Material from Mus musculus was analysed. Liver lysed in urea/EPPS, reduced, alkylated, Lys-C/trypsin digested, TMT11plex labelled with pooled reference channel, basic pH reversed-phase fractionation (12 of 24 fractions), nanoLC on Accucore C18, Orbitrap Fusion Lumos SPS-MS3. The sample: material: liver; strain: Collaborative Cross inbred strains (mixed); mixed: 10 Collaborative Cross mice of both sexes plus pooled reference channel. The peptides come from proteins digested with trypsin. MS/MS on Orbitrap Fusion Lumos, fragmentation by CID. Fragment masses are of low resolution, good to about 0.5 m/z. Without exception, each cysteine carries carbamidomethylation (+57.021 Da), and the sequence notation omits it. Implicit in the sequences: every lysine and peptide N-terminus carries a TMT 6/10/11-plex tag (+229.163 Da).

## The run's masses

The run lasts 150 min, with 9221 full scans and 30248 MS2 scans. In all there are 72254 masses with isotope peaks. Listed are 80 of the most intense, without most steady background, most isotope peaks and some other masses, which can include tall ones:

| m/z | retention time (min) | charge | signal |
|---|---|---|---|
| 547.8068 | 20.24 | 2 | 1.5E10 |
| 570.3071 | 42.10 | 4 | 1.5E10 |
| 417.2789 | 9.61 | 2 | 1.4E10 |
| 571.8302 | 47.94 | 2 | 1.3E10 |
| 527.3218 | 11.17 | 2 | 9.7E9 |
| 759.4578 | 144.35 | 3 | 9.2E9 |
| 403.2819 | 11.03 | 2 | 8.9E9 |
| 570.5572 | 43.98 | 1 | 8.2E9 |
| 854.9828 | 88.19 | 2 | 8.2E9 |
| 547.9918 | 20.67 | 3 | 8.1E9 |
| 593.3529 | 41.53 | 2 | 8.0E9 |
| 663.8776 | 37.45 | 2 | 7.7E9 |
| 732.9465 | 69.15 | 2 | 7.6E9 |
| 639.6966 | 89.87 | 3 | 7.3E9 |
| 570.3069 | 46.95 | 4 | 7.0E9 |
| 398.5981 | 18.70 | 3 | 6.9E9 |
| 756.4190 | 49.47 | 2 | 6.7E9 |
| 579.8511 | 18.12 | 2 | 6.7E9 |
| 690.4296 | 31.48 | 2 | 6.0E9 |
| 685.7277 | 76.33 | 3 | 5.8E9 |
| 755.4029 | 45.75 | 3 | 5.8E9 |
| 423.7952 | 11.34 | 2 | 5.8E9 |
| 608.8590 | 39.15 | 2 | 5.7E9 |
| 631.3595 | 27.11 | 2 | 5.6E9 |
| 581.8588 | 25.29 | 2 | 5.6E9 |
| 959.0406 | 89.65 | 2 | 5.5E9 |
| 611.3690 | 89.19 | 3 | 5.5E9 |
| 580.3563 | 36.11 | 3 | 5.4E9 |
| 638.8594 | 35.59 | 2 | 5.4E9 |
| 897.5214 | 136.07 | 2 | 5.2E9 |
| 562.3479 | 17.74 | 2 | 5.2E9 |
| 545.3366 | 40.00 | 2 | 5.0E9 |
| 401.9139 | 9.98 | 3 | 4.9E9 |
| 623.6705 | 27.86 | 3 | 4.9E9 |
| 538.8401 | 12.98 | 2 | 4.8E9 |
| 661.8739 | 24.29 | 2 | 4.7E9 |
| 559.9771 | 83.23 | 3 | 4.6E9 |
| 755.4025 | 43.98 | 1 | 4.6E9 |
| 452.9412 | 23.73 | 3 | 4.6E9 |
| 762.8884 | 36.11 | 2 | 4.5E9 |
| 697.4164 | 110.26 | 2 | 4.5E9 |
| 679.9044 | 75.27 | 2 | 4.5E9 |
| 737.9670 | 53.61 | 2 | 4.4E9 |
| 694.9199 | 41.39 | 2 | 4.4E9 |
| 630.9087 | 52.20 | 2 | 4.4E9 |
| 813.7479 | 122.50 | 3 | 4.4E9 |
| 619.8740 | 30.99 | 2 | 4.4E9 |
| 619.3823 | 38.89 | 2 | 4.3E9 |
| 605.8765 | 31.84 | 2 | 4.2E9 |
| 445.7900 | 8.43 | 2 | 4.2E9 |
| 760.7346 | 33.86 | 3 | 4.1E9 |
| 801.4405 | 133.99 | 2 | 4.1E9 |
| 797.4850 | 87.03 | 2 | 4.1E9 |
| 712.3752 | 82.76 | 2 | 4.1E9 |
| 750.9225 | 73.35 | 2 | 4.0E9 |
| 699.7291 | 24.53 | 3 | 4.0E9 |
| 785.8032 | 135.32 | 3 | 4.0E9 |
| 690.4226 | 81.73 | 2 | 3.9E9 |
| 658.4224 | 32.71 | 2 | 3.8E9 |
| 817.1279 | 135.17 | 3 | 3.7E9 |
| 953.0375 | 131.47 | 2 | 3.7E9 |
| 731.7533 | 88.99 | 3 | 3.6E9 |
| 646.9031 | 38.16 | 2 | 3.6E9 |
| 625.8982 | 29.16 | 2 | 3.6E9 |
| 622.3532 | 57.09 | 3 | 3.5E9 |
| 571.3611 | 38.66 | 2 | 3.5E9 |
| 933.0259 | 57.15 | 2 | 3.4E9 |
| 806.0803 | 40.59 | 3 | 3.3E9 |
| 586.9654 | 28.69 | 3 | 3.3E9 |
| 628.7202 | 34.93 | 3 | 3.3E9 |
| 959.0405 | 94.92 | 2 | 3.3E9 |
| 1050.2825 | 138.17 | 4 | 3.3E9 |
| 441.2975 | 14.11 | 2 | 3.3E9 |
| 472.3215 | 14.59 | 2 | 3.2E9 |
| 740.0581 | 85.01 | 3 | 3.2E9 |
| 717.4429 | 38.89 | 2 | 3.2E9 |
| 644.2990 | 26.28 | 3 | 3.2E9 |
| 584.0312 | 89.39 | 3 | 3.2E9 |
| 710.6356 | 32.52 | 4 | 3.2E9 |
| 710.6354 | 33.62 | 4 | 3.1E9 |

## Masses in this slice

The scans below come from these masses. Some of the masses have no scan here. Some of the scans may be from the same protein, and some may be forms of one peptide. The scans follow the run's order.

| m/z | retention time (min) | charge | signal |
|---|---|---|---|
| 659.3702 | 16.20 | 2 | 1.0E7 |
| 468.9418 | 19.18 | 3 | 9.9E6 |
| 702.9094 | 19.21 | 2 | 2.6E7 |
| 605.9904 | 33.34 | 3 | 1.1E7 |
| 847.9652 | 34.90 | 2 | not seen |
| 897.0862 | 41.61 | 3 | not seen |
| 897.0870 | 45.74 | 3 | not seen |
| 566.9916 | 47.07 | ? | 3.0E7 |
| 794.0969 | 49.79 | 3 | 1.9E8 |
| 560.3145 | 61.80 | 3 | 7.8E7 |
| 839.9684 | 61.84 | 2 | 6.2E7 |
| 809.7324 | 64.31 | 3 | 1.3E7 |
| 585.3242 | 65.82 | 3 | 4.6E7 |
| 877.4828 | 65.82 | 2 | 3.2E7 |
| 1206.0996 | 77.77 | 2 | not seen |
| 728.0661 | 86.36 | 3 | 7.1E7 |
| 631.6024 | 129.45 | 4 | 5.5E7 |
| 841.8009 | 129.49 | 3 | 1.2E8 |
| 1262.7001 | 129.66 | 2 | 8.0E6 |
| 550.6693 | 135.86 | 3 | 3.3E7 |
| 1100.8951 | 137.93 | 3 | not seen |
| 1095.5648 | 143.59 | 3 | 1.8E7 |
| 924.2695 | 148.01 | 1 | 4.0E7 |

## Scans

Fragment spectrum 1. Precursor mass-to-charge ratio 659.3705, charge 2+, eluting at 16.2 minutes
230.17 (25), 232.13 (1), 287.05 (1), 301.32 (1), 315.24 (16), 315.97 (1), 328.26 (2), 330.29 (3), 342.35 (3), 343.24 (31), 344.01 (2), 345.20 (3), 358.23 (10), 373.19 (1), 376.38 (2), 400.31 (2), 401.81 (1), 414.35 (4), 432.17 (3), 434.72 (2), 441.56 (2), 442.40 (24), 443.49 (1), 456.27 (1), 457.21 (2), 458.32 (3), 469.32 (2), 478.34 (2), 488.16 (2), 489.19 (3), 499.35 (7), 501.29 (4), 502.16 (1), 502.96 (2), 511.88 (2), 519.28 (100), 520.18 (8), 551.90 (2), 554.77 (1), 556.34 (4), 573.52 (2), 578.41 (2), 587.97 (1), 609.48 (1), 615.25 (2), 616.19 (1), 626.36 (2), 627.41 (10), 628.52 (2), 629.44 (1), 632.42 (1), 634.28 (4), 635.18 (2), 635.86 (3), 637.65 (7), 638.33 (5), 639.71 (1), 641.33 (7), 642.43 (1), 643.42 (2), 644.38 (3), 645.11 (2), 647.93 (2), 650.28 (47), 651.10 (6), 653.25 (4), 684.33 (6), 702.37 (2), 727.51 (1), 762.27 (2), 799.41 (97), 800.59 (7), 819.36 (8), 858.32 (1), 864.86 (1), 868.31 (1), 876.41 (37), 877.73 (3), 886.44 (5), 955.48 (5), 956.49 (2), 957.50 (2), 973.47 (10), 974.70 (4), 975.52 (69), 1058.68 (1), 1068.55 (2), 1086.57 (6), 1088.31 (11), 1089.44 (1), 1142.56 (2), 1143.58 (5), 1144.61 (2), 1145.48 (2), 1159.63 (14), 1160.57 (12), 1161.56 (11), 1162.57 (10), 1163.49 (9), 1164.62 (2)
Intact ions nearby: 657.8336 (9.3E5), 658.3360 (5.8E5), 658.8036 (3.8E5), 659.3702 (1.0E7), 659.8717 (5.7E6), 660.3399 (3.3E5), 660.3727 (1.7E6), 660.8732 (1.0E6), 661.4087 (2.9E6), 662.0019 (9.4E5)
Candidate peptides:
- IVGGQDSSLGR	99%
Fragment annotation: a1 = 315.24, b1 = 343.24, y3 = 345.20, a2 = 414.35, y4 = 432.17, b2 = 442.40, b2 M+1 = 443.49, b3 = 499.35, y5-H2O = 501.29, y5-H2O M+1 = 502.16, y5 = 519.28, y5 M+1 = 520.18, b4 = 556.34, y6 = 634.28, y6 M+1 = 635.18, precursor-H2O(2+) = 650.28, b5 = 684.33, b6 = 799.41, b6 M+1 = 800.59, y8 = 819.36, y9 = 876.41, b7 = 886.44, b8-H2O = 955.48, y10-H2O = 957.50, b8 = 973.47, y10 = 975.52, b9-H2O = 1068.55, b9 = 1086.57, b10 = 1143.58, b10 M+1 = 1144.61

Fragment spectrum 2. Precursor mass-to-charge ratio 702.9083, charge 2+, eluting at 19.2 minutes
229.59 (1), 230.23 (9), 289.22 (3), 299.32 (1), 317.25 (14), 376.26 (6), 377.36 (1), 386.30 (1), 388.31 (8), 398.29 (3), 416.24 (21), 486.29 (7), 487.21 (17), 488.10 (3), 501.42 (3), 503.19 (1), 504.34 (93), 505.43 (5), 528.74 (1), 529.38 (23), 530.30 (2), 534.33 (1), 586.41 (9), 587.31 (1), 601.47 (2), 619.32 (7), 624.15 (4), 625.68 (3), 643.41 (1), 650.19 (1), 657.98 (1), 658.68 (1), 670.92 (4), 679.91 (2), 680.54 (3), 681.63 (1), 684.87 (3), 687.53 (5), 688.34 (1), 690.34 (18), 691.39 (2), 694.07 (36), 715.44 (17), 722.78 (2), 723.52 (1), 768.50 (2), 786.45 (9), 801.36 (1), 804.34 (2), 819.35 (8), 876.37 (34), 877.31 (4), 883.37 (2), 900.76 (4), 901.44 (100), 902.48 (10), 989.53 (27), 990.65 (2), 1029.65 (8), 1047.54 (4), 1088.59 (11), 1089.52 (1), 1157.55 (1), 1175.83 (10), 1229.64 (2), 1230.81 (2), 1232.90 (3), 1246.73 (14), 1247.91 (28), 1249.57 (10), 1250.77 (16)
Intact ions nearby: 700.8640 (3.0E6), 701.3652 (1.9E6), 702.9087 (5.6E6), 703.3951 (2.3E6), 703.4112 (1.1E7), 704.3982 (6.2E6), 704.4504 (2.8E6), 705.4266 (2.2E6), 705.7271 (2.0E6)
Candidate peptides:
- SVLGEADQK	99%
Fragment annotation: a1 = 289.22, b1 = 317.25, y1 = 376.26, y1 M+1 = 377.36, a2 = 388.31, b2-H2O = 398.29, b2 = 416.24, y2-NH3 = 487.21, y2-NH3 M+1 = 488.10, a3 = 501.42, y2 = 504.34, y2 M+1 = 505.43, b3 = 529.38, b3 M+1 = 530.30, b4 = 586.41, b4 M+1 = 587.31, y3 = 619.32, y4 = 690.34, y4 M+1 = 691.39, precursor-H2O(2+) = 694.07, b5 = 715.44, b6 = 786.45, y5 = 819.35, y6 = 876.37, y6 M+1 = 877.31, b7 = 901.44, b7 M+1 = 902.48, y7 = 989.53, y7 M+1 = 990.65, b8 = 1029.65, y8 = 1088.59, y8 M+1 = 1089.52

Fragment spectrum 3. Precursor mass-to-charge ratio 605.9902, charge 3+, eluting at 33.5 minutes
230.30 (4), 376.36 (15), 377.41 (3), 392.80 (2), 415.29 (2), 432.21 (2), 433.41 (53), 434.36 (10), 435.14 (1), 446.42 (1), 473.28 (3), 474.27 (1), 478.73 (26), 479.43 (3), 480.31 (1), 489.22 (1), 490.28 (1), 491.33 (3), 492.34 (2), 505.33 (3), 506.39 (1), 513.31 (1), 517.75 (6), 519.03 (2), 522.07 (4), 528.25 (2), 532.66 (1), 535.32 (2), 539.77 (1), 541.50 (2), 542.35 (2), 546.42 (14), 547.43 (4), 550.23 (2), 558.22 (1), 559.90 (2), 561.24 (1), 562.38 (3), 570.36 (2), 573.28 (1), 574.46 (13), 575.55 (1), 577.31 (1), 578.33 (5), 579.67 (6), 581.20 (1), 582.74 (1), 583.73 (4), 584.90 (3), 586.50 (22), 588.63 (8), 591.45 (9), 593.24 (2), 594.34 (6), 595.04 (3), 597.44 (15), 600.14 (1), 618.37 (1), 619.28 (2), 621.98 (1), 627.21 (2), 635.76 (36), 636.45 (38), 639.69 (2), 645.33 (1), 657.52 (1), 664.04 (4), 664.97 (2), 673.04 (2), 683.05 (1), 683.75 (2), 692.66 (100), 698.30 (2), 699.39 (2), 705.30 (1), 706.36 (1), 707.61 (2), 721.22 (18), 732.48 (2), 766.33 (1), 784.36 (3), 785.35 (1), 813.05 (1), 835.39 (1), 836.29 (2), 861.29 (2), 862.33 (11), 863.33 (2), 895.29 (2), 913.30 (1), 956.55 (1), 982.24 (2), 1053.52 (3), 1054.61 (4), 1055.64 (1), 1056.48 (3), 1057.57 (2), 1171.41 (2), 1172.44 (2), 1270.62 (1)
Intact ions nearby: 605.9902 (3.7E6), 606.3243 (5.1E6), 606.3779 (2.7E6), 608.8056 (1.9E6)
Candidate peptides:
- SSMYSQEEVLGK	90%
Fragment annotation: y1 = 376.36, y1 M+1 = 377.41, y2 = 433.41, y2 M+1 = 434.36, b7(2+) = 522.07, y3 = 546.42, y3 M+1 = 547.43, b8(2+) = 586.50, b9(2+) = 635.76, b10(2+) = 692.66, b11(2+) = 721.22

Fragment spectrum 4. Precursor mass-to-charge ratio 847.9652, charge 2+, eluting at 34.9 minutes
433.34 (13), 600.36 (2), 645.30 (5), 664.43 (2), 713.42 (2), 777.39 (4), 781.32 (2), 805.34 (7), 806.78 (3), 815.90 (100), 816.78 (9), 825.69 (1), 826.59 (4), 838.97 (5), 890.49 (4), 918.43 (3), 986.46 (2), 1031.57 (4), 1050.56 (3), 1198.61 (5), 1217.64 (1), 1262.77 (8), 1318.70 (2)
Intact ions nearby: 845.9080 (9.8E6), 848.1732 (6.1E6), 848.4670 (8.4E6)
Candidate peptides:
- M(+15.99)TSVLICPDGK	99%
Fragment annotation: y2 = 433.34, y4 = 645.30, b5 = 777.39, y5 = 805.34, precursor-H2O(2+) = 838.97, b6 = 890.49, y6 = 918.43, y7 = 1031.57, b7 = 1050.56, y9 = 1217.64, b9 = 1262.77, y10 = 1318.70

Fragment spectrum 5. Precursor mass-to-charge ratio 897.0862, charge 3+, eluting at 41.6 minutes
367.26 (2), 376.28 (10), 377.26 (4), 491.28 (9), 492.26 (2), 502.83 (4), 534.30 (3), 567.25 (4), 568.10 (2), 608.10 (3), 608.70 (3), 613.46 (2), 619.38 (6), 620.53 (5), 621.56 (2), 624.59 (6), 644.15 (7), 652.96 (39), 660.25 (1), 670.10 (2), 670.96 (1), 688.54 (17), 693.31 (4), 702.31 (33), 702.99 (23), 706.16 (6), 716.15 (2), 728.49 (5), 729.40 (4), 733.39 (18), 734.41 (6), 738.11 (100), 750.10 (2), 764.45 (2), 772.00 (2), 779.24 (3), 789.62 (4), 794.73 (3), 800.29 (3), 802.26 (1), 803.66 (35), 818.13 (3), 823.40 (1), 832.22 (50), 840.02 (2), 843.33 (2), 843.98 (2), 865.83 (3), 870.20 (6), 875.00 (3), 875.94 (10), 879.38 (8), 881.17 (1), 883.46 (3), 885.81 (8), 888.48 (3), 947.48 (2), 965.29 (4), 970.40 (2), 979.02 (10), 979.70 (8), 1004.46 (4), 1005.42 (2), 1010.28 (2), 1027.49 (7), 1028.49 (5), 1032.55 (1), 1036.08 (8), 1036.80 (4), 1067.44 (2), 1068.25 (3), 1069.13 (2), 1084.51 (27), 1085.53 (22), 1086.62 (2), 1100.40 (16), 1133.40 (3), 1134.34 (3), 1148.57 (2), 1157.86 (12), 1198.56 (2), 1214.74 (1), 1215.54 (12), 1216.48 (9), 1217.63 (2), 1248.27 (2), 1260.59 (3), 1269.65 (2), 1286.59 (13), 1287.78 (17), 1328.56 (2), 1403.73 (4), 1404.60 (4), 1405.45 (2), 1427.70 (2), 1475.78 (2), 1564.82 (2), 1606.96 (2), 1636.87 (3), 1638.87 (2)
Candidate peptides:
- M(+15.99)VHDFEEGGGVAMGMYNQDK	99%
Fragment annotation: y1 = 376.28, y2 = 491.28, y2 M+1 = 492.26, b6(2+) = 502.83, b7(2+) = 567.25, y3 = 619.38, b10(2+) = 652.96, b11(2+) = 702.31, b4 = 728.49, y4 = 733.39, y4 M+1 = 734.41, b12(2+) = 738.11, b13(2+) = 803.66, b14(2+) = 832.22, y14(2+) = 843.33, y5-NH3 = 879.38, b16(2+) = 979.02, b6 = 1004.46, b6 M+1 = 1005.42, y6 = 1027.49, y6 M+1 = 1028.49, b17(2+) = 1036.08, y7-NH3 = 1067.44, y7 = 1084.51, y7 M+1 = 1085.53, b18(2+) = 1100.40, b7 = 1133.40, b7 M+1 = 1134.34, b19(2+) = 1157.86, y8 = 1215.54, y8 M+1 = 1216.48, y9 = 1286.59, b11 = 1403.73, b11 M+1 = 1404.60

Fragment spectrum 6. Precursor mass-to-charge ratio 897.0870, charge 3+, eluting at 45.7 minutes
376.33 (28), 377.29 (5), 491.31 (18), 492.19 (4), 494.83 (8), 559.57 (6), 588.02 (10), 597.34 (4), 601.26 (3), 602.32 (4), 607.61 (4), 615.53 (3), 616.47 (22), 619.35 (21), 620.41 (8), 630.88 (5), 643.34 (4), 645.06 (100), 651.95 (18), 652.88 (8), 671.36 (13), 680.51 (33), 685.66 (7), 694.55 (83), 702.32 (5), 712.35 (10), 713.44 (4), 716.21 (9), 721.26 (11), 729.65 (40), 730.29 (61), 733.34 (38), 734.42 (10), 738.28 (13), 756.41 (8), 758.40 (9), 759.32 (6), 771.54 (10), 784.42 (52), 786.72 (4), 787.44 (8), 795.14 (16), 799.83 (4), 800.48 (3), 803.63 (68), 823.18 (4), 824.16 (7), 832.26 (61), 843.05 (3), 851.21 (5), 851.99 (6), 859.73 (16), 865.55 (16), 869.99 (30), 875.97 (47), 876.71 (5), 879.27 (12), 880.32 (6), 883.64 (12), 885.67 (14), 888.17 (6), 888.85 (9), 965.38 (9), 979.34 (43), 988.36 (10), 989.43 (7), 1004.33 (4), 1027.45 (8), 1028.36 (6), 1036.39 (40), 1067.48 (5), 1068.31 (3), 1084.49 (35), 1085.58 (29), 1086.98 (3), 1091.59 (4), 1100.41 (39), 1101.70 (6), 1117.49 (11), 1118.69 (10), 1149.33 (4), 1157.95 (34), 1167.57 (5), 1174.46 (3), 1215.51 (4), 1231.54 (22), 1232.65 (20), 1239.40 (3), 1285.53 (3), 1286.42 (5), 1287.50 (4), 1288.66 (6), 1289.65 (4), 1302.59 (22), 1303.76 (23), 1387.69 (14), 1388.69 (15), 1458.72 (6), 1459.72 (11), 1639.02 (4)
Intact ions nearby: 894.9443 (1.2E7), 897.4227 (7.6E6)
Same precursor as scan 5, but 4 min later. A modification may sit on another residue here, which would move the fragments between the two sites. Recurring here: scan 5's b18(2+), b19(2+), y1, y2, y3, y4, y6 and y7.
Candidate peptides:
- MVHDFEEGGGVAM(+15.99)GMYNQDK	99%
Fragment annotation: y1 = 376.33, y1 M+1 = 377.29, y2 = 491.31, y2 M+1 = 492.19, b6(2+) = 494.83, b8(2+) = 588.02, b3 = 597.34, y3-H2O = 601.26, y3-NH3 = 602.32, b9(2+) or y8(2+) = 616.47, y3 = 619.35, y3 M+1 = 620.41, b10(2+) = 645.06, y9(2+) = 651.95, b11(2+) = 694.55, b4 = 712.35, b4 M+1 = 713.44, y11(2+) or b12(2+) = 729.65, y4 = 733.34, y4 M+1 = 734.42, y12(2+) = 758.40, b13(2+) = 803.63, b14(2+) = 832.26, b15-H2O(2+) or b15-NH3(2+) = 888.85, b16(2+) = 979.34, b6 = 988.36, y6 = 1027.45, y6 M+1 = 1028.36, b17(2+) = 1036.39, y7-NH3 = 1067.48, y7-NH3 M+1 = 1068.31, y7 = 1084.49, y7 M+1 = 1085.58, b18(2+) = 1100.41, b7 = 1117.49, b19(2+) = 1157.95, b8 = 1174.46, y8 or b9 = 1231.54, y9-NH3 = 1285.53, b10 = 1288.66, b10 M+1 = 1289.65, y9 = 1302.59, b11 = 1387.69, b11 M+1 = 1388.69

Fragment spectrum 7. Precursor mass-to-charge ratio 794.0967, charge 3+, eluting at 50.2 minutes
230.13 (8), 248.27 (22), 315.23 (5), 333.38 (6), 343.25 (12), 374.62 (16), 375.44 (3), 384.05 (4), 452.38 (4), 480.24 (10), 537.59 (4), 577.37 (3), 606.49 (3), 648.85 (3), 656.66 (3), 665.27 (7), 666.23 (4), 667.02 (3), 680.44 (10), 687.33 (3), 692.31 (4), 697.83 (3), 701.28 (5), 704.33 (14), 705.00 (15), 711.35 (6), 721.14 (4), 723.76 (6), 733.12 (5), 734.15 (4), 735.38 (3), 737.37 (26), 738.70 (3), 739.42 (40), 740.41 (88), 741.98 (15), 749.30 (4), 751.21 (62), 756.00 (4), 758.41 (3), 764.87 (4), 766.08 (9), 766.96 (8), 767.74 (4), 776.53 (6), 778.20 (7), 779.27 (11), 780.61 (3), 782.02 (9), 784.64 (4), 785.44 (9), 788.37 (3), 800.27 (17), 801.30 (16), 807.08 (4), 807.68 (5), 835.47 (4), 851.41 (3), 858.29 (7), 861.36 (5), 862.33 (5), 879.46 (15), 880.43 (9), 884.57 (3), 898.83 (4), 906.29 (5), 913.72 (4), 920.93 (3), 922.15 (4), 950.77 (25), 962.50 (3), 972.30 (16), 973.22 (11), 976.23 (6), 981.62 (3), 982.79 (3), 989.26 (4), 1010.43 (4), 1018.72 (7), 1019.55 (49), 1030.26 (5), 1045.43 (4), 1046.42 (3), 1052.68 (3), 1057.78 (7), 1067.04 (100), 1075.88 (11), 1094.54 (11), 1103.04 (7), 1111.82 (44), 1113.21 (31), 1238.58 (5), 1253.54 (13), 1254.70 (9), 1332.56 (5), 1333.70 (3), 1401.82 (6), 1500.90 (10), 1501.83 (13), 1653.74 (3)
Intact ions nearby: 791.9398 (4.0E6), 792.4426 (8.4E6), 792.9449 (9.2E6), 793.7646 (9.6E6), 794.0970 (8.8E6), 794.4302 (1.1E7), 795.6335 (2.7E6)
Candidate peptides: unknown

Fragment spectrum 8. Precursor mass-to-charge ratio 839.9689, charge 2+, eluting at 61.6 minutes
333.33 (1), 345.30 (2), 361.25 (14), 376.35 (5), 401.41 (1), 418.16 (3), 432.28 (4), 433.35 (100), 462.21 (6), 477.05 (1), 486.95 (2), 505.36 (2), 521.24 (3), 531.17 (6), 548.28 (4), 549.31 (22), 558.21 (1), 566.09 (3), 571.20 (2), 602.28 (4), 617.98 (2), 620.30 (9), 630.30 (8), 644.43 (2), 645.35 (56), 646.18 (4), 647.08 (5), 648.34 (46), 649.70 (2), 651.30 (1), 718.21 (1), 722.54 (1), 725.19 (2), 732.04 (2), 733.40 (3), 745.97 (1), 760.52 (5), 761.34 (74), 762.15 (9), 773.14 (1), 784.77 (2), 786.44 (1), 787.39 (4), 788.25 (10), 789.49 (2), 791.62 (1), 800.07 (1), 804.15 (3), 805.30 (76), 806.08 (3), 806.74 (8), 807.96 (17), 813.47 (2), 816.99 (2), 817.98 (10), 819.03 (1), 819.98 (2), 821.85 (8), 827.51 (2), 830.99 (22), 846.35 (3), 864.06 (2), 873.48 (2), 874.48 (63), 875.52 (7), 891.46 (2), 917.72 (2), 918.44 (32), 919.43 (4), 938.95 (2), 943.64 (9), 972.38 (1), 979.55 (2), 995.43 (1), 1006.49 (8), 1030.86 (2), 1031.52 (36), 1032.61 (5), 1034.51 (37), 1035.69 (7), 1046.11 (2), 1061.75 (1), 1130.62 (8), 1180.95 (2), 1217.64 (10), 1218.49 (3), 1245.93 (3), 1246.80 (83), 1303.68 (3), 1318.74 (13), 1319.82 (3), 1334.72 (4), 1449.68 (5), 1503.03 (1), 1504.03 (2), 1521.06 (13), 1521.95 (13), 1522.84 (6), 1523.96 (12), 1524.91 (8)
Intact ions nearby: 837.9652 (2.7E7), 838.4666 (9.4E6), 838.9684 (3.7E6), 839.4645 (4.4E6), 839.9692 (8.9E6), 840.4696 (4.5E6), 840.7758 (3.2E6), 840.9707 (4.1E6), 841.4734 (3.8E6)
Against scan 4, this peptide measures about 15.99 Da lighter. Shared peaks include that scan's y2, y4, y5, y6, y7, y9 and y10. Moved by the same mass: scan 4's b5 to 761.34, b6 to 874.48, b7 to 1034.51, b9 to 1246.80.
Candidate peptides:
- MTSVLICPDGK	99%
Fragment annotation: b1 = 361.25, y1 = 376.35, y2 = 433.35, b2 = 462.21, a3 = 521.24, y3 = 548.28, b3 = 549.31, a4 = 620.30, b4-H2O = 630.30, y4 = 645.35, y4 M+1 = 646.18, b4 = 648.34, a5 = 733.40, b5 = 761.34, b5 M+1 = 762.15, y5-H2O = 787.39, y5 = 805.30, precursor-H2O(2+) = 830.99, b6 = 874.48, b6 M+1 = 875.52, y6 = 918.44, y6 M+1 = 919.43, a7 = 1006.49, y7 = 1031.52, y7 M+1 = 1032.61, b7 = 1034.51, b7 M+1 = 1035.69, y8 = 1130.62, y9 = 1217.64, y9 M+1 = 1218.49, b9 = 1246.80, b10 = 1303.68, y10 = 1318.74, y10 M+1 = 1319.82

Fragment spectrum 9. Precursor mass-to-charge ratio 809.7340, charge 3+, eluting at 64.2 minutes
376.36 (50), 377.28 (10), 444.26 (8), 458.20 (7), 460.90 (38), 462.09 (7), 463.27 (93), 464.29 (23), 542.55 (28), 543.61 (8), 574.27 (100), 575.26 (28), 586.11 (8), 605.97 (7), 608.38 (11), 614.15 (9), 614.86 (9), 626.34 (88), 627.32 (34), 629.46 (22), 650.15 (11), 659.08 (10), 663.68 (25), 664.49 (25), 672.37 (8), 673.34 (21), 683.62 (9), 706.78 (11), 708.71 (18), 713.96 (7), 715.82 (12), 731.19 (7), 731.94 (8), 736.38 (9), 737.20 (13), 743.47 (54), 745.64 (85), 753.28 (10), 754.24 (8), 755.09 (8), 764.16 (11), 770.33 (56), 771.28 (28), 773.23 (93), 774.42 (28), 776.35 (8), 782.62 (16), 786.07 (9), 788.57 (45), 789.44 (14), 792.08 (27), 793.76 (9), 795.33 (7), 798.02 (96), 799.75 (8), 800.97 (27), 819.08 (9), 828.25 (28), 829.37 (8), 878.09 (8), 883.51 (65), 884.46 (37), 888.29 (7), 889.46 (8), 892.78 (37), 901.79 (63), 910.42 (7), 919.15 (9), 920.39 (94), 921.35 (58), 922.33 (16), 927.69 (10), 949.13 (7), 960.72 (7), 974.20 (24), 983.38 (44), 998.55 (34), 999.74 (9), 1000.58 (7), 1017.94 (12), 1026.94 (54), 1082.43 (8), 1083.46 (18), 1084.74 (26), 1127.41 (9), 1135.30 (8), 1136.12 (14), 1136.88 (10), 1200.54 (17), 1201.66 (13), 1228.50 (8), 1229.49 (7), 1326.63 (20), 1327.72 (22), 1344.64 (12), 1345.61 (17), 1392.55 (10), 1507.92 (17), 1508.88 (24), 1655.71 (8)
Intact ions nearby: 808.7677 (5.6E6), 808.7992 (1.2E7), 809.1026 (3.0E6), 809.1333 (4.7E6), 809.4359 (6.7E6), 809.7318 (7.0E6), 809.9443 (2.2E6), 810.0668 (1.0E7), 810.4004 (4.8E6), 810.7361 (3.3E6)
Candidate peptides:
- NTEPVLDSDGSYFM(+15.99)YSK	99%
Fragment annotation: y1 = 376.36, y1 M+1 = 377.28, y5(2+) = 460.90, y2 = 463.27, y2 M+1 = 464.29, b3 = 574.27, b3 M+1 = 575.26, y3-H2O = 608.38, y8(2+) = 614.15, y3 = 626.34, y3 M+1 = 627.32, b10(2+) = 629.46, y10(2+) = 715.82, b5 = 770.33, b5 M+1 = 771.28, y4 or y11(2+) = 773.23, b13-H2O(2+) = 819.08, b6 = 883.51, b6 M+1 = 884.46, b14(2+) = 901.79, y5 = 920.39, y5 M+1 = 921.35, y14(2+) = 927.69, b15(2+) = 983.38, b7 = 998.55, b7 M+1 = 999.74, b16(2+) = 1026.94, y6 = 1083.46, b9 = 1200.54, b9 M+1 = 1201.66, b11-H2O = 1326.63, b11 = 1344.64

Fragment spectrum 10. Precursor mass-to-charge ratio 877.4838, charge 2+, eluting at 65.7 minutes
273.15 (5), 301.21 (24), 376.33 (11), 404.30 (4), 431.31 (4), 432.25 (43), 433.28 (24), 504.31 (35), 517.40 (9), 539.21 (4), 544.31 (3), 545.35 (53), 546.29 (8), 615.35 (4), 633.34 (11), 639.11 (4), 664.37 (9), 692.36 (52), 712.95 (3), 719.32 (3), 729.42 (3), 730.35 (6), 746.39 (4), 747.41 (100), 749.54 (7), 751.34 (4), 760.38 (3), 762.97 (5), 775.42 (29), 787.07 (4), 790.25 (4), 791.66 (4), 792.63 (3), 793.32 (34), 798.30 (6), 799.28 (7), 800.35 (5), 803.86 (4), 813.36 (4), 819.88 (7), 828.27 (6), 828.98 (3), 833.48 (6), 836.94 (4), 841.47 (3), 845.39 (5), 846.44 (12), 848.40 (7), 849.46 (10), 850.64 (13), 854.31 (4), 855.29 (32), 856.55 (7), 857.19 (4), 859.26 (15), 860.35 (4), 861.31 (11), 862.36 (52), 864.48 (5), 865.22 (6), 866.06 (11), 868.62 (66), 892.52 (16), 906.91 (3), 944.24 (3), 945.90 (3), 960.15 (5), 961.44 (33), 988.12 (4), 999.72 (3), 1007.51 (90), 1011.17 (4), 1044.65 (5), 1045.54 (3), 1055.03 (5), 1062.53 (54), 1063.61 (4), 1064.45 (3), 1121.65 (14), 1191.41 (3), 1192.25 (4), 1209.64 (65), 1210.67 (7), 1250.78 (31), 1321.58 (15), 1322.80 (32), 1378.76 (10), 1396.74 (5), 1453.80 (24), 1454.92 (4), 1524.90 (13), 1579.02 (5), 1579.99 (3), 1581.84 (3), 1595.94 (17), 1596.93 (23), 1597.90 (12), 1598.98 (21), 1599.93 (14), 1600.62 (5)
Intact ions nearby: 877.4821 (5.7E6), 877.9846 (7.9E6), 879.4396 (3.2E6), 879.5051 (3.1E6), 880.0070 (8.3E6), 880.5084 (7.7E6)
Candidate peptides:
- AMLFTVDNEAGK	99%
Fragment annotation: a1 = 273.15, b1 = 301.21, y1 = 376.33, a2 = 404.30, b2 = 432.25, y2 = 433.28, y3 = 504.31, a3 = 517.40, b3 = 545.35, b3 M+1 = 546.29, y4-H2O = 615.35, y4 = 633.34, a4 = 664.37, b4 = 692.36, y5-H2O = 729.42, y5-NH3 = 730.35, y5 = 747.41, b5-H2O = 775.42, b5 = 793.32, y6-NH3 = 845.39, y6 = 862.36, a6 = 864.48, precursor-H2O(2+) = 868.62, b6 = 892.52, y7 = 961.44, b7 = 1007.51, y8 = 1062.53, y8 M+1 = 1063.61, b8 = 1121.65, y9 = 1209.64, y9 M+1 = 1210.67, b9 = 1250.78, b10 = 1321.58, y10 = 1322.80, b11 = 1378.76, y11 = 1453.80, y11 M+1 = 1454.92

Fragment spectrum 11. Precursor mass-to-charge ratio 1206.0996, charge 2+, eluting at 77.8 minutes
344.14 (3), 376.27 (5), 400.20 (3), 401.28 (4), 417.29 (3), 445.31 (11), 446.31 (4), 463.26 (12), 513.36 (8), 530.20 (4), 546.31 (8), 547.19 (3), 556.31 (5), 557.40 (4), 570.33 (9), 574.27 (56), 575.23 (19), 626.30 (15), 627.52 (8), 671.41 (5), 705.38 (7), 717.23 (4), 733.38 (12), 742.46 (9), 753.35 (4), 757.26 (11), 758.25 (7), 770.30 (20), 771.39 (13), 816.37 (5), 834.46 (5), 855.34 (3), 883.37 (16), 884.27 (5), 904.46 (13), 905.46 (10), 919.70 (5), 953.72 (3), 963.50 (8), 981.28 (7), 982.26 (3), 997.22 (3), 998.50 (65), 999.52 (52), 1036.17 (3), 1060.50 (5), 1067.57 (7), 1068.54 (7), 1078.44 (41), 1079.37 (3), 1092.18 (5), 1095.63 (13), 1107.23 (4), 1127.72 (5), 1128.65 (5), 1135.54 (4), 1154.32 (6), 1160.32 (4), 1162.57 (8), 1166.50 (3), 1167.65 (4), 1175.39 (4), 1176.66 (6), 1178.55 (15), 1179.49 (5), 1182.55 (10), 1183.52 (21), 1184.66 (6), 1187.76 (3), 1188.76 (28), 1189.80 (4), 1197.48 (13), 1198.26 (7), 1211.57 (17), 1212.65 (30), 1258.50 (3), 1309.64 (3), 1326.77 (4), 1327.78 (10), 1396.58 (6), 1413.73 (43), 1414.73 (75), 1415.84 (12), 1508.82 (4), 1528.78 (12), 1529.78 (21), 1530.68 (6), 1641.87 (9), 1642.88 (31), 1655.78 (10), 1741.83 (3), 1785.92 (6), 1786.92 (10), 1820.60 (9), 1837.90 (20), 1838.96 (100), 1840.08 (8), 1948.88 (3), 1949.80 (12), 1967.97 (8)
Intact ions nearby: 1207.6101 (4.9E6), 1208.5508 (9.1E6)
Against scan 9, the neutral mass is about 16.00 Da lighter. Recurring here: that scan's b3, b5, b6, b7, y1, y2 and y3. Moved by the same mass: that scan's y5 to 904.46.
Candidate peptides:
- NTEPVLDSDGSYFMYSK	99%
Fragment annotation: b1 = 344.14, y1 = 376.27, a2 = 417.29, b2 or y2-H2O = 445.31, y2 = 463.26, a3 = 546.31, b3-H2O = 556.31, b3 = 574.27, b3 M+1 = 575.23, y3 = 626.30, b4 = 671.41, a5 = 742.46, b5-NH3 = 753.35, y4 = 757.26, b5 = 770.30, b5 M+1 = 771.39, b6 = 883.37, b6 M+1 = 884.27, y5 = 904.46, b7 = 998.50, b7 M+1 = 999.52, b8-NH3 = 1068.54, b9-H2O = 1182.55, b9-NH3 = 1183.52, b9-NH3 M+1 = 1184.66, y8 = 1211.57, y9-NH3 = 1309.64, y10-NH3 = 1396.58, y10 = 1413.73, y11 = 1528.78, y12 = 1641.87, b14 = 1785.92, y14 = 1837.90, y15-NH3 = 1949.80

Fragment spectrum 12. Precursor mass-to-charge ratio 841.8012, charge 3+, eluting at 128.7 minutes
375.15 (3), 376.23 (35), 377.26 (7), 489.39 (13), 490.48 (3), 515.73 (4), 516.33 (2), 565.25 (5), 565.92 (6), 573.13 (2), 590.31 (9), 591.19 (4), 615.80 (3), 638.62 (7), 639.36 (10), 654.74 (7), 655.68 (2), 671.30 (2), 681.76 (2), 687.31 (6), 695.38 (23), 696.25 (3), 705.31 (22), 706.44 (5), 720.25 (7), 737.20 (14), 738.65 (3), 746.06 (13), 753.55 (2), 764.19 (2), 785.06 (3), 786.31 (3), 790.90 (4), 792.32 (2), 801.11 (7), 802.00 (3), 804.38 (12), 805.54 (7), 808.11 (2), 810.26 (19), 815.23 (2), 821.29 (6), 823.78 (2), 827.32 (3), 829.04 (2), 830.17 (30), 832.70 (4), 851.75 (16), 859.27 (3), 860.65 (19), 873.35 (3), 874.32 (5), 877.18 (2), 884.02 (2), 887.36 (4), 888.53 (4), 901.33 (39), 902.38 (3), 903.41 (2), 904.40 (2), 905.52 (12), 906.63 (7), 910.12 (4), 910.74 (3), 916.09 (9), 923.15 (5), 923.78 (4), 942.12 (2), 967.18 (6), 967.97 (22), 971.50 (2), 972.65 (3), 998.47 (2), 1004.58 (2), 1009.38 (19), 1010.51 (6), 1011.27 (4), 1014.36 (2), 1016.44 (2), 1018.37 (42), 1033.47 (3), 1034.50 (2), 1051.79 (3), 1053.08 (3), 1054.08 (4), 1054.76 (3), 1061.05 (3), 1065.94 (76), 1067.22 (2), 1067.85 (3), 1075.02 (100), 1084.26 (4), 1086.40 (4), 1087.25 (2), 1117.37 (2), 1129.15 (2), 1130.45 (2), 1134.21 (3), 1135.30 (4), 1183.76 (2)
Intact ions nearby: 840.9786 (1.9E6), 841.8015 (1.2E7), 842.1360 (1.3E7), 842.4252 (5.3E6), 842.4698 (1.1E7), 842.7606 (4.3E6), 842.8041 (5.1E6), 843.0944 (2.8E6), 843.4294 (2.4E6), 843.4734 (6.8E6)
Candidate peptides:
- GHSNIYEVFLTQTVDTLK	99%
Fragment annotation: y1 = 376.23, y1 M+1 = 377.26, y2 = 489.39, y2 M+1 = 490.48, y3 = 590.31, y3 M+1 = 591.19, b10(2+) = 695.38, y4 = 705.31, y4 M+1 = 706.44, b11(2+) = 746.06, y5 = 804.38, y5 M+1 = 805.54, b12(2+) = 810.26, b13(2+) = 860.65, b6 = 901.33, b6 M+1 = 902.38, y6 = 905.52, y6 M+1 = 906.63, b15(2+) = 967.97, b16-NH3(2+) or b16-H2O(2+) = 1009.38, b16(2+) = 1018.37, y7 = 1033.47, y7 M+1 = 1034.50, b17-H2O(2+) or b17-NH3(2+) = 1065.94, b17(2+) = 1075.02

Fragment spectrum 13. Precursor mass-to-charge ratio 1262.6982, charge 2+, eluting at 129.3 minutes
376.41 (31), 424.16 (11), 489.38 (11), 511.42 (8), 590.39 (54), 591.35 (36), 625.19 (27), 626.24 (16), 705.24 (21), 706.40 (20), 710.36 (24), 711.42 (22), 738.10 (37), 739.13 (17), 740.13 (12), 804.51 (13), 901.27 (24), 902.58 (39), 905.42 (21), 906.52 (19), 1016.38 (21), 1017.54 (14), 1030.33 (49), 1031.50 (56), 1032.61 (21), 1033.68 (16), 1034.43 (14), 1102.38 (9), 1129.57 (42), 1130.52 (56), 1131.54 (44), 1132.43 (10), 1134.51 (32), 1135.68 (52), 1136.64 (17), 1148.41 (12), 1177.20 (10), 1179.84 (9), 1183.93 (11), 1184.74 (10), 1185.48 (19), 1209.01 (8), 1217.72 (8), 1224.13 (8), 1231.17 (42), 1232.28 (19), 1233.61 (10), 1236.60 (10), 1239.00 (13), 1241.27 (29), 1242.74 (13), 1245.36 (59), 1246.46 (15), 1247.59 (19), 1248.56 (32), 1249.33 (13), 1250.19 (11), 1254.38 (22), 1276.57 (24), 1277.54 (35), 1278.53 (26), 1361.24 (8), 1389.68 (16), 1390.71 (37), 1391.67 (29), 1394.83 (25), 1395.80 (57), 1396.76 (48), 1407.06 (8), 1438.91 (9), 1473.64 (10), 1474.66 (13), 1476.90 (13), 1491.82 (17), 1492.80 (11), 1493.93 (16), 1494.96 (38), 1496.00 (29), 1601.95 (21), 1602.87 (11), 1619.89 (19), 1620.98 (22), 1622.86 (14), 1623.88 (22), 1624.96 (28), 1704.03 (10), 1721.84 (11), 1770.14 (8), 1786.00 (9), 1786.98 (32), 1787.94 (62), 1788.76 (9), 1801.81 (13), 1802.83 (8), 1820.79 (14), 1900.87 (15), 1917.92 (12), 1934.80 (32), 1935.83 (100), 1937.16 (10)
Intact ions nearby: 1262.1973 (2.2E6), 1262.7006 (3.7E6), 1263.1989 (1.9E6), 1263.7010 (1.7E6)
Relative to scan 12, the neutral mass is about 1.00 Da heavier. Recurring here: that scan's y1, y2, y3, y4, y5 and y6.
Candidate peptides:
- GHSN(+0.98)IYEVFLTQTVDTLK	70%
- GHSNIYEVFLTQTVDTLK isolated at M+1	15%
- GHSNIYEVFLTQ(+0.98)TVDTLK	5%
The 1 Da shift has two readings: isotope or deamidation.
Fragment annotation for the first candidate: y1 = 376.41, b2 = 424.16, y2 = 489.38, b3 = 511.42, y3 = 590.39, y4 = 705.24, y5 = 804.51, b6 = 902.58, y6 = 905.42, b7 = 1031.50, b7 M+1 = 1032.61, b8 = 1130.52, b8 M+1 = 1131.54, y8 = 1134.51, y9 = 1247.59, b9 = 1277.54, b9 M+1 = 1278.53, b10 = 1390.71, b10 M+1 = 1391.67, y10 = 1394.83, b11-H2O = 1473.64, b11-NH3 = 1474.66, y11-NH3 = 1476.90, b11 = 1491.82, b11 M+1 = 1492.80, y11 = 1493.93, b12-H2O = 1601.95, b12-H2O M+1 = 1602.87, b12 = 1619.89, b12 M+1 = 1620.98, y12 = 1622.86, y13 = 1786.00, b14-H2O = 1801.81, b14-H2O M+1 = 1802.83, b15-NH3 = 1917.92, b15 = 1934.80

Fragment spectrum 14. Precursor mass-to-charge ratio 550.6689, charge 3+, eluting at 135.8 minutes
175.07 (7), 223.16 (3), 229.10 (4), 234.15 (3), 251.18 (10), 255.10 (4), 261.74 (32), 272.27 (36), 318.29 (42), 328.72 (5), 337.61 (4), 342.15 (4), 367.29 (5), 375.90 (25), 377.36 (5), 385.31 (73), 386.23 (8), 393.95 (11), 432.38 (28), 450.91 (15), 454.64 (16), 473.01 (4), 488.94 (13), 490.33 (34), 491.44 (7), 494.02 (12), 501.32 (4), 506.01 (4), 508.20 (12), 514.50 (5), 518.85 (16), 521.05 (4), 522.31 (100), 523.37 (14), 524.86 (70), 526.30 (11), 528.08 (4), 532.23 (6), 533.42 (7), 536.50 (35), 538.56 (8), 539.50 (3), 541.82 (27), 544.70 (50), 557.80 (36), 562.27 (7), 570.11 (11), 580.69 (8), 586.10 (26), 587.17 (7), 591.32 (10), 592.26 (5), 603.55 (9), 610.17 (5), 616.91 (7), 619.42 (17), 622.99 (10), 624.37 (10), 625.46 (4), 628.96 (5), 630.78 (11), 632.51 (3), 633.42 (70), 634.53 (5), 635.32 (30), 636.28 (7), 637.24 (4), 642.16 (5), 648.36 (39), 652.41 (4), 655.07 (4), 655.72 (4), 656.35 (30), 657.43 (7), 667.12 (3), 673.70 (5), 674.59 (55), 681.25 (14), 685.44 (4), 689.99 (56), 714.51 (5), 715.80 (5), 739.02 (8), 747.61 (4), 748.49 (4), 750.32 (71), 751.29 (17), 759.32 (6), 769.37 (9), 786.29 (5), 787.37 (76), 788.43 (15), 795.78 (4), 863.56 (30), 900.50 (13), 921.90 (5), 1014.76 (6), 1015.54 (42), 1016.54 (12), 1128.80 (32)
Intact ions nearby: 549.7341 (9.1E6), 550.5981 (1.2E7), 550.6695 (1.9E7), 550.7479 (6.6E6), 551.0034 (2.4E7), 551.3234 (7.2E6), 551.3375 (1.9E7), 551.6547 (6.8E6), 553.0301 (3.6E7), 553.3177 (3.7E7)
Candidate peptides:
- FLPSLLDLHLPR	99%
Fragment annotation: y1 = 175.07, y6(3+) = 251.18, y4(2+) = 261.74, y2 = 272.27, y5(2+) = 318.29, y6(2+) = 375.90, b1 = 377.36, y3 = 385.31, y3 M+1 = 386.23, y7(2+) = 432.38, b6(2+) = 450.91, y8(2+) = 488.94, b2 = 490.33, b2 M+1 = 491.44, b7(2+) = 508.20, y4 = 522.31, y4 M+1 = 523.37, precursor-H2O(3+) = 544.70, b9-H2O(2+) = 624.37, b9(2+) = 633.42, y5 = 635.32, y5 M+1 = 636.28, b4-H2O = 656.35, b4-H2O M+1 = 657.43, b4 = 674.59, b10(2+) = 689.99, y6 = 750.32, y6 M+1 = 751.29, b5-H2O = 769.37, b5 = 787.37, b5 M+1 = 788.43, y7 = 863.56, b6 = 900.50, b7 = 1015.54, b7 M+1 = 1016.54, b8 = 1128.80

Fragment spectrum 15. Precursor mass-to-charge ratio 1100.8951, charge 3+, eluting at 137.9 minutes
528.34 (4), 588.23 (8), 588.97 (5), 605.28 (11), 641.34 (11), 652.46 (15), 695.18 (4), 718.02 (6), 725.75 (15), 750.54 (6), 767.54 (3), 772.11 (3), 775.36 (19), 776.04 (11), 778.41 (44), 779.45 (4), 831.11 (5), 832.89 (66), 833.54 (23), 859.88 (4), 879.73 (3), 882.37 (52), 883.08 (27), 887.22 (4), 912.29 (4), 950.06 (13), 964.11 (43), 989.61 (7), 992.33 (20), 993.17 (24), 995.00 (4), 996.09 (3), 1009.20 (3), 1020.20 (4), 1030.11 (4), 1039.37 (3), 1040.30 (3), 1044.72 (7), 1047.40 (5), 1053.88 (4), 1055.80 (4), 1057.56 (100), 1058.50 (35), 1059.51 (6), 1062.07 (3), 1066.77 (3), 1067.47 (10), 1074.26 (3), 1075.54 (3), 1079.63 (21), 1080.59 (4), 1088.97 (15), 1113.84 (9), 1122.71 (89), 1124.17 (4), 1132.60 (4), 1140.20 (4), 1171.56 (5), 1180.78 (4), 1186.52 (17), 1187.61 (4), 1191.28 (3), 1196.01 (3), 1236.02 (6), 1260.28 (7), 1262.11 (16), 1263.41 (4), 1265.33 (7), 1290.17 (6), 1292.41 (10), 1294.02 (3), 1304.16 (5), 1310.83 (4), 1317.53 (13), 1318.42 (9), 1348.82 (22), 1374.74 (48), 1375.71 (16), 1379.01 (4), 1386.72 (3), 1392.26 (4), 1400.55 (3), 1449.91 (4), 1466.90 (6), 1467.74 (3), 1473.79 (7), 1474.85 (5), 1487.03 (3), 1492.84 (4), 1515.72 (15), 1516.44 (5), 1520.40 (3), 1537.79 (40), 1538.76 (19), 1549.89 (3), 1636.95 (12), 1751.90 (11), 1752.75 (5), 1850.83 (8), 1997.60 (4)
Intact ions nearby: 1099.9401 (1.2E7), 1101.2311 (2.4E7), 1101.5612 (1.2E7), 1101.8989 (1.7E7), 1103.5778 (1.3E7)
Candidate peptides:
- QLGLHPNWQFVDVYGMEPELLSM(+15.99)VPR	98%
Fragment annotation: b3 = 528.34, y5 = 605.28, b4 = 641.34, b9(2+) = 652.46, b10(2+) = 725.75, b11(2+) = 775.36, b5 = 778.41, b5 M+1 = 779.45, b12(2+) = 832.89, b13(2+) = 882.37, b14(2+) = 964.11, b7 = 989.61, b15(2+) = 992.33, y9 = 1057.56, y9 M+1 = 1058.50, b17(2+) = 1122.71, y10 = 1186.52, y10 M+1 = 1187.61, y21(2+) = 1262.11, b20(2+) = 1292.41, y11 = 1317.53, y11 M+1 = 1318.42, b21(2+) = 1348.82, y12 = 1374.74, y12 M+1 = 1375.71, b22(2+) = 1392.26, b24(2+) = 1515.72, y13 = 1537.79, y13 M+1 = 1538.76, b11 = 1549.89, y14 or a12 = 1636.95, y15 = 1751.90, y15 M+1 = 1752.75, y16 = 1850.83

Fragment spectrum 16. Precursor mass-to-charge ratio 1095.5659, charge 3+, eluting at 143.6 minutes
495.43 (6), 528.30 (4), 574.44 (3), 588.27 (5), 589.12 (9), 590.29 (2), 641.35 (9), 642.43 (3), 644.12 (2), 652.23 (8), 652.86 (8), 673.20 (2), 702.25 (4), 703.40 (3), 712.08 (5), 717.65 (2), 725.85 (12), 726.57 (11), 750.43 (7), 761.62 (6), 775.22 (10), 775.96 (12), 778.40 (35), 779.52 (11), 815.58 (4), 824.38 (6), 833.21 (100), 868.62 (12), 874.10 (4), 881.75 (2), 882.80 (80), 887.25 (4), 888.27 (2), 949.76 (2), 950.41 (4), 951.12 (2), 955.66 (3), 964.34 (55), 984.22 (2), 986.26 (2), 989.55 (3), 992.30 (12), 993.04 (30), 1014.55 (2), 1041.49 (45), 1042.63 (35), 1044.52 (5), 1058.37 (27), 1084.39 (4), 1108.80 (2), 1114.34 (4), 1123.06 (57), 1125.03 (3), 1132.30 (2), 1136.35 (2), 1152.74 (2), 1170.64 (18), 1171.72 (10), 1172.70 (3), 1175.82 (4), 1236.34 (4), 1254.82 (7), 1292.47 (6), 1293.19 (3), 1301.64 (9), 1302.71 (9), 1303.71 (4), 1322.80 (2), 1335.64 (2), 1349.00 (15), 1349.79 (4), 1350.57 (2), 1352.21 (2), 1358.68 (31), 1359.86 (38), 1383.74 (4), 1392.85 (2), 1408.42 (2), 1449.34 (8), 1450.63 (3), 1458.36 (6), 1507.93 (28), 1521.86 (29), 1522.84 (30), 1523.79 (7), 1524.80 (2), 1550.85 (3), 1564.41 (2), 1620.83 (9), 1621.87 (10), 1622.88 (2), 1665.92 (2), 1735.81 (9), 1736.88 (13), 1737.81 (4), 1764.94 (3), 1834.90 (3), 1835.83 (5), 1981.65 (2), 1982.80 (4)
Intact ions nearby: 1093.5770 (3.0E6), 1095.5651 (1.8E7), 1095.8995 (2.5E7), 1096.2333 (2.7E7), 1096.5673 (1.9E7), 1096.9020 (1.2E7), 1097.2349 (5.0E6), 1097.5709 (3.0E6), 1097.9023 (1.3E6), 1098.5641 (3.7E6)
Against scan 15, the neutral mass is about 15.99 Da lighter. Shared peaks include scan 15's b5, b7, b10(2+), b12(2+), b13(2+), b14(2+), b15(2+) and b21(2+). Shifted by that mass: scan 15's y5 to 589.12, y9 to 1041.49, y10 to 1170.64, y11 to 1301.64, y12 to 1358.68.
Candidate peptides:
- QLGLHPNWQFVDVYGMEPELLSMVPR	99%
Fragment annotation: b7(2+) = 495.43, b3 = 528.30, y5 = 589.12, y5 M+1 = 590.29, b4 = 641.35, b4 M+1 = 642.43, b10(2+) = 725.85, b5 = 778.40, b5 M+1 = 779.52, y7 = 815.58, b12(2+) = 833.21, y15(2+) = 868.62, b13(2+) = 882.80, b14(2+) = 964.34, b7 = 989.55, b15(2+) = 992.30, y9 = 1041.49, y9 M+1 = 1042.63, b16(2+) = 1058.37, y10 = 1170.64, y10 M+1 = 1171.72, b8 = 1175.82, y11 = 1301.64, y11 M+1 = 1302.71, b21(2+) = 1349.00, y12 = 1358.68, b10 = 1450.63, y13 or a11 = 1521.86, y14 = 1620.83, y14 M+1 = 1621.87, y15 = 1735.81, y16 = 1834.90

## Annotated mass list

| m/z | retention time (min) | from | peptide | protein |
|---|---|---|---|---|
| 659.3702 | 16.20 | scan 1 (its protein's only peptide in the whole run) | IVGGQDSSLGR | Hpn (rests on one peptide) |
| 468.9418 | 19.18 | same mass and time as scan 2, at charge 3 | SVLGEADQK | Aars1 |
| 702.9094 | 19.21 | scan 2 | SVLGEADQK | Aars1 |
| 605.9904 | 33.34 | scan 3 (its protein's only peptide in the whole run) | SSMYSQEEVLGK | Nup133 (rests on one peptide) |
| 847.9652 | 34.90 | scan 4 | M(+15.99)TSVLICPDGK | Idh1 |
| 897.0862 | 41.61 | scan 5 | M(+15.99)VHDFEEGGGVAMGMYNQDK | Idh1 |
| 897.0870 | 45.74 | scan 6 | MVHDFEEGGGVAM(+15.99)GMYNQDK | Idh1 |
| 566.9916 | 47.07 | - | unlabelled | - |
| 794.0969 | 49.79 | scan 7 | unlabelled | - |
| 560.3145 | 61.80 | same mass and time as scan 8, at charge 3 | MTSVLICPDGK | Idh1 |
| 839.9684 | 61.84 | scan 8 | MTSVLICPDGK | Idh1 |
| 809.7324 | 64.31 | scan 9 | NTEPVLDSDGSYFM(+15.99)YSK | Ighg2a (or a close relative) |
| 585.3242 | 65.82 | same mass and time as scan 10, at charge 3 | AMLFTVDNEAGK | Aars1 |
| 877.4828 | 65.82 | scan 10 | AMLFTVDNEAGK | Aars1 |
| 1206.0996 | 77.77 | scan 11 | NTEPVLDSDGSYFMYSK | Ighg2a (or a close relative) |
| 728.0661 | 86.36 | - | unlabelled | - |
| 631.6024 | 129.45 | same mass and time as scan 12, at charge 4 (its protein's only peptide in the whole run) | GHSNIYEVFLTQTVDTLK | Isg15 (rests on one peptide) |
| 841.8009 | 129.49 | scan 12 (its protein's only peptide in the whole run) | GHSNIYEVFLTQTVDTLK | Isg15 (rests on one peptide) |
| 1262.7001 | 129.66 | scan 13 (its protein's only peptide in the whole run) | GHSN(+0.98)IYEVFLTQTVDTLK (uncertain) | Isg15 (rests on one peptide) |
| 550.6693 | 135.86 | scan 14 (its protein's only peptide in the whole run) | FLPSLLDLHLPR | Serpina11 (rests on one peptide) |
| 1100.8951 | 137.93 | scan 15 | QLGLHPNWQFVDVYGMEPELLSM(+15.99)VPR | Uchl3 |
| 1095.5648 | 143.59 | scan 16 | QLGLHPNWQFVDVYGMEPELLSMVPR | Uchl3 |
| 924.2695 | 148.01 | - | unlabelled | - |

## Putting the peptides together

- Scans 2 and 10: 2 peptides of Alanine--tRNA ligase, cytoplasmic (Aars1, Q8BGQ7). These scans cover residues 617-625 and 887-898 of its 968 residues.
- Scans 4, 5, 6 and 8: 2 peptides of Isocitrate dehydrogenase [NADP] cytoplasmic (Idh1, O88844). These scans cover residues 168-187 and 291-301 of its 414 residues.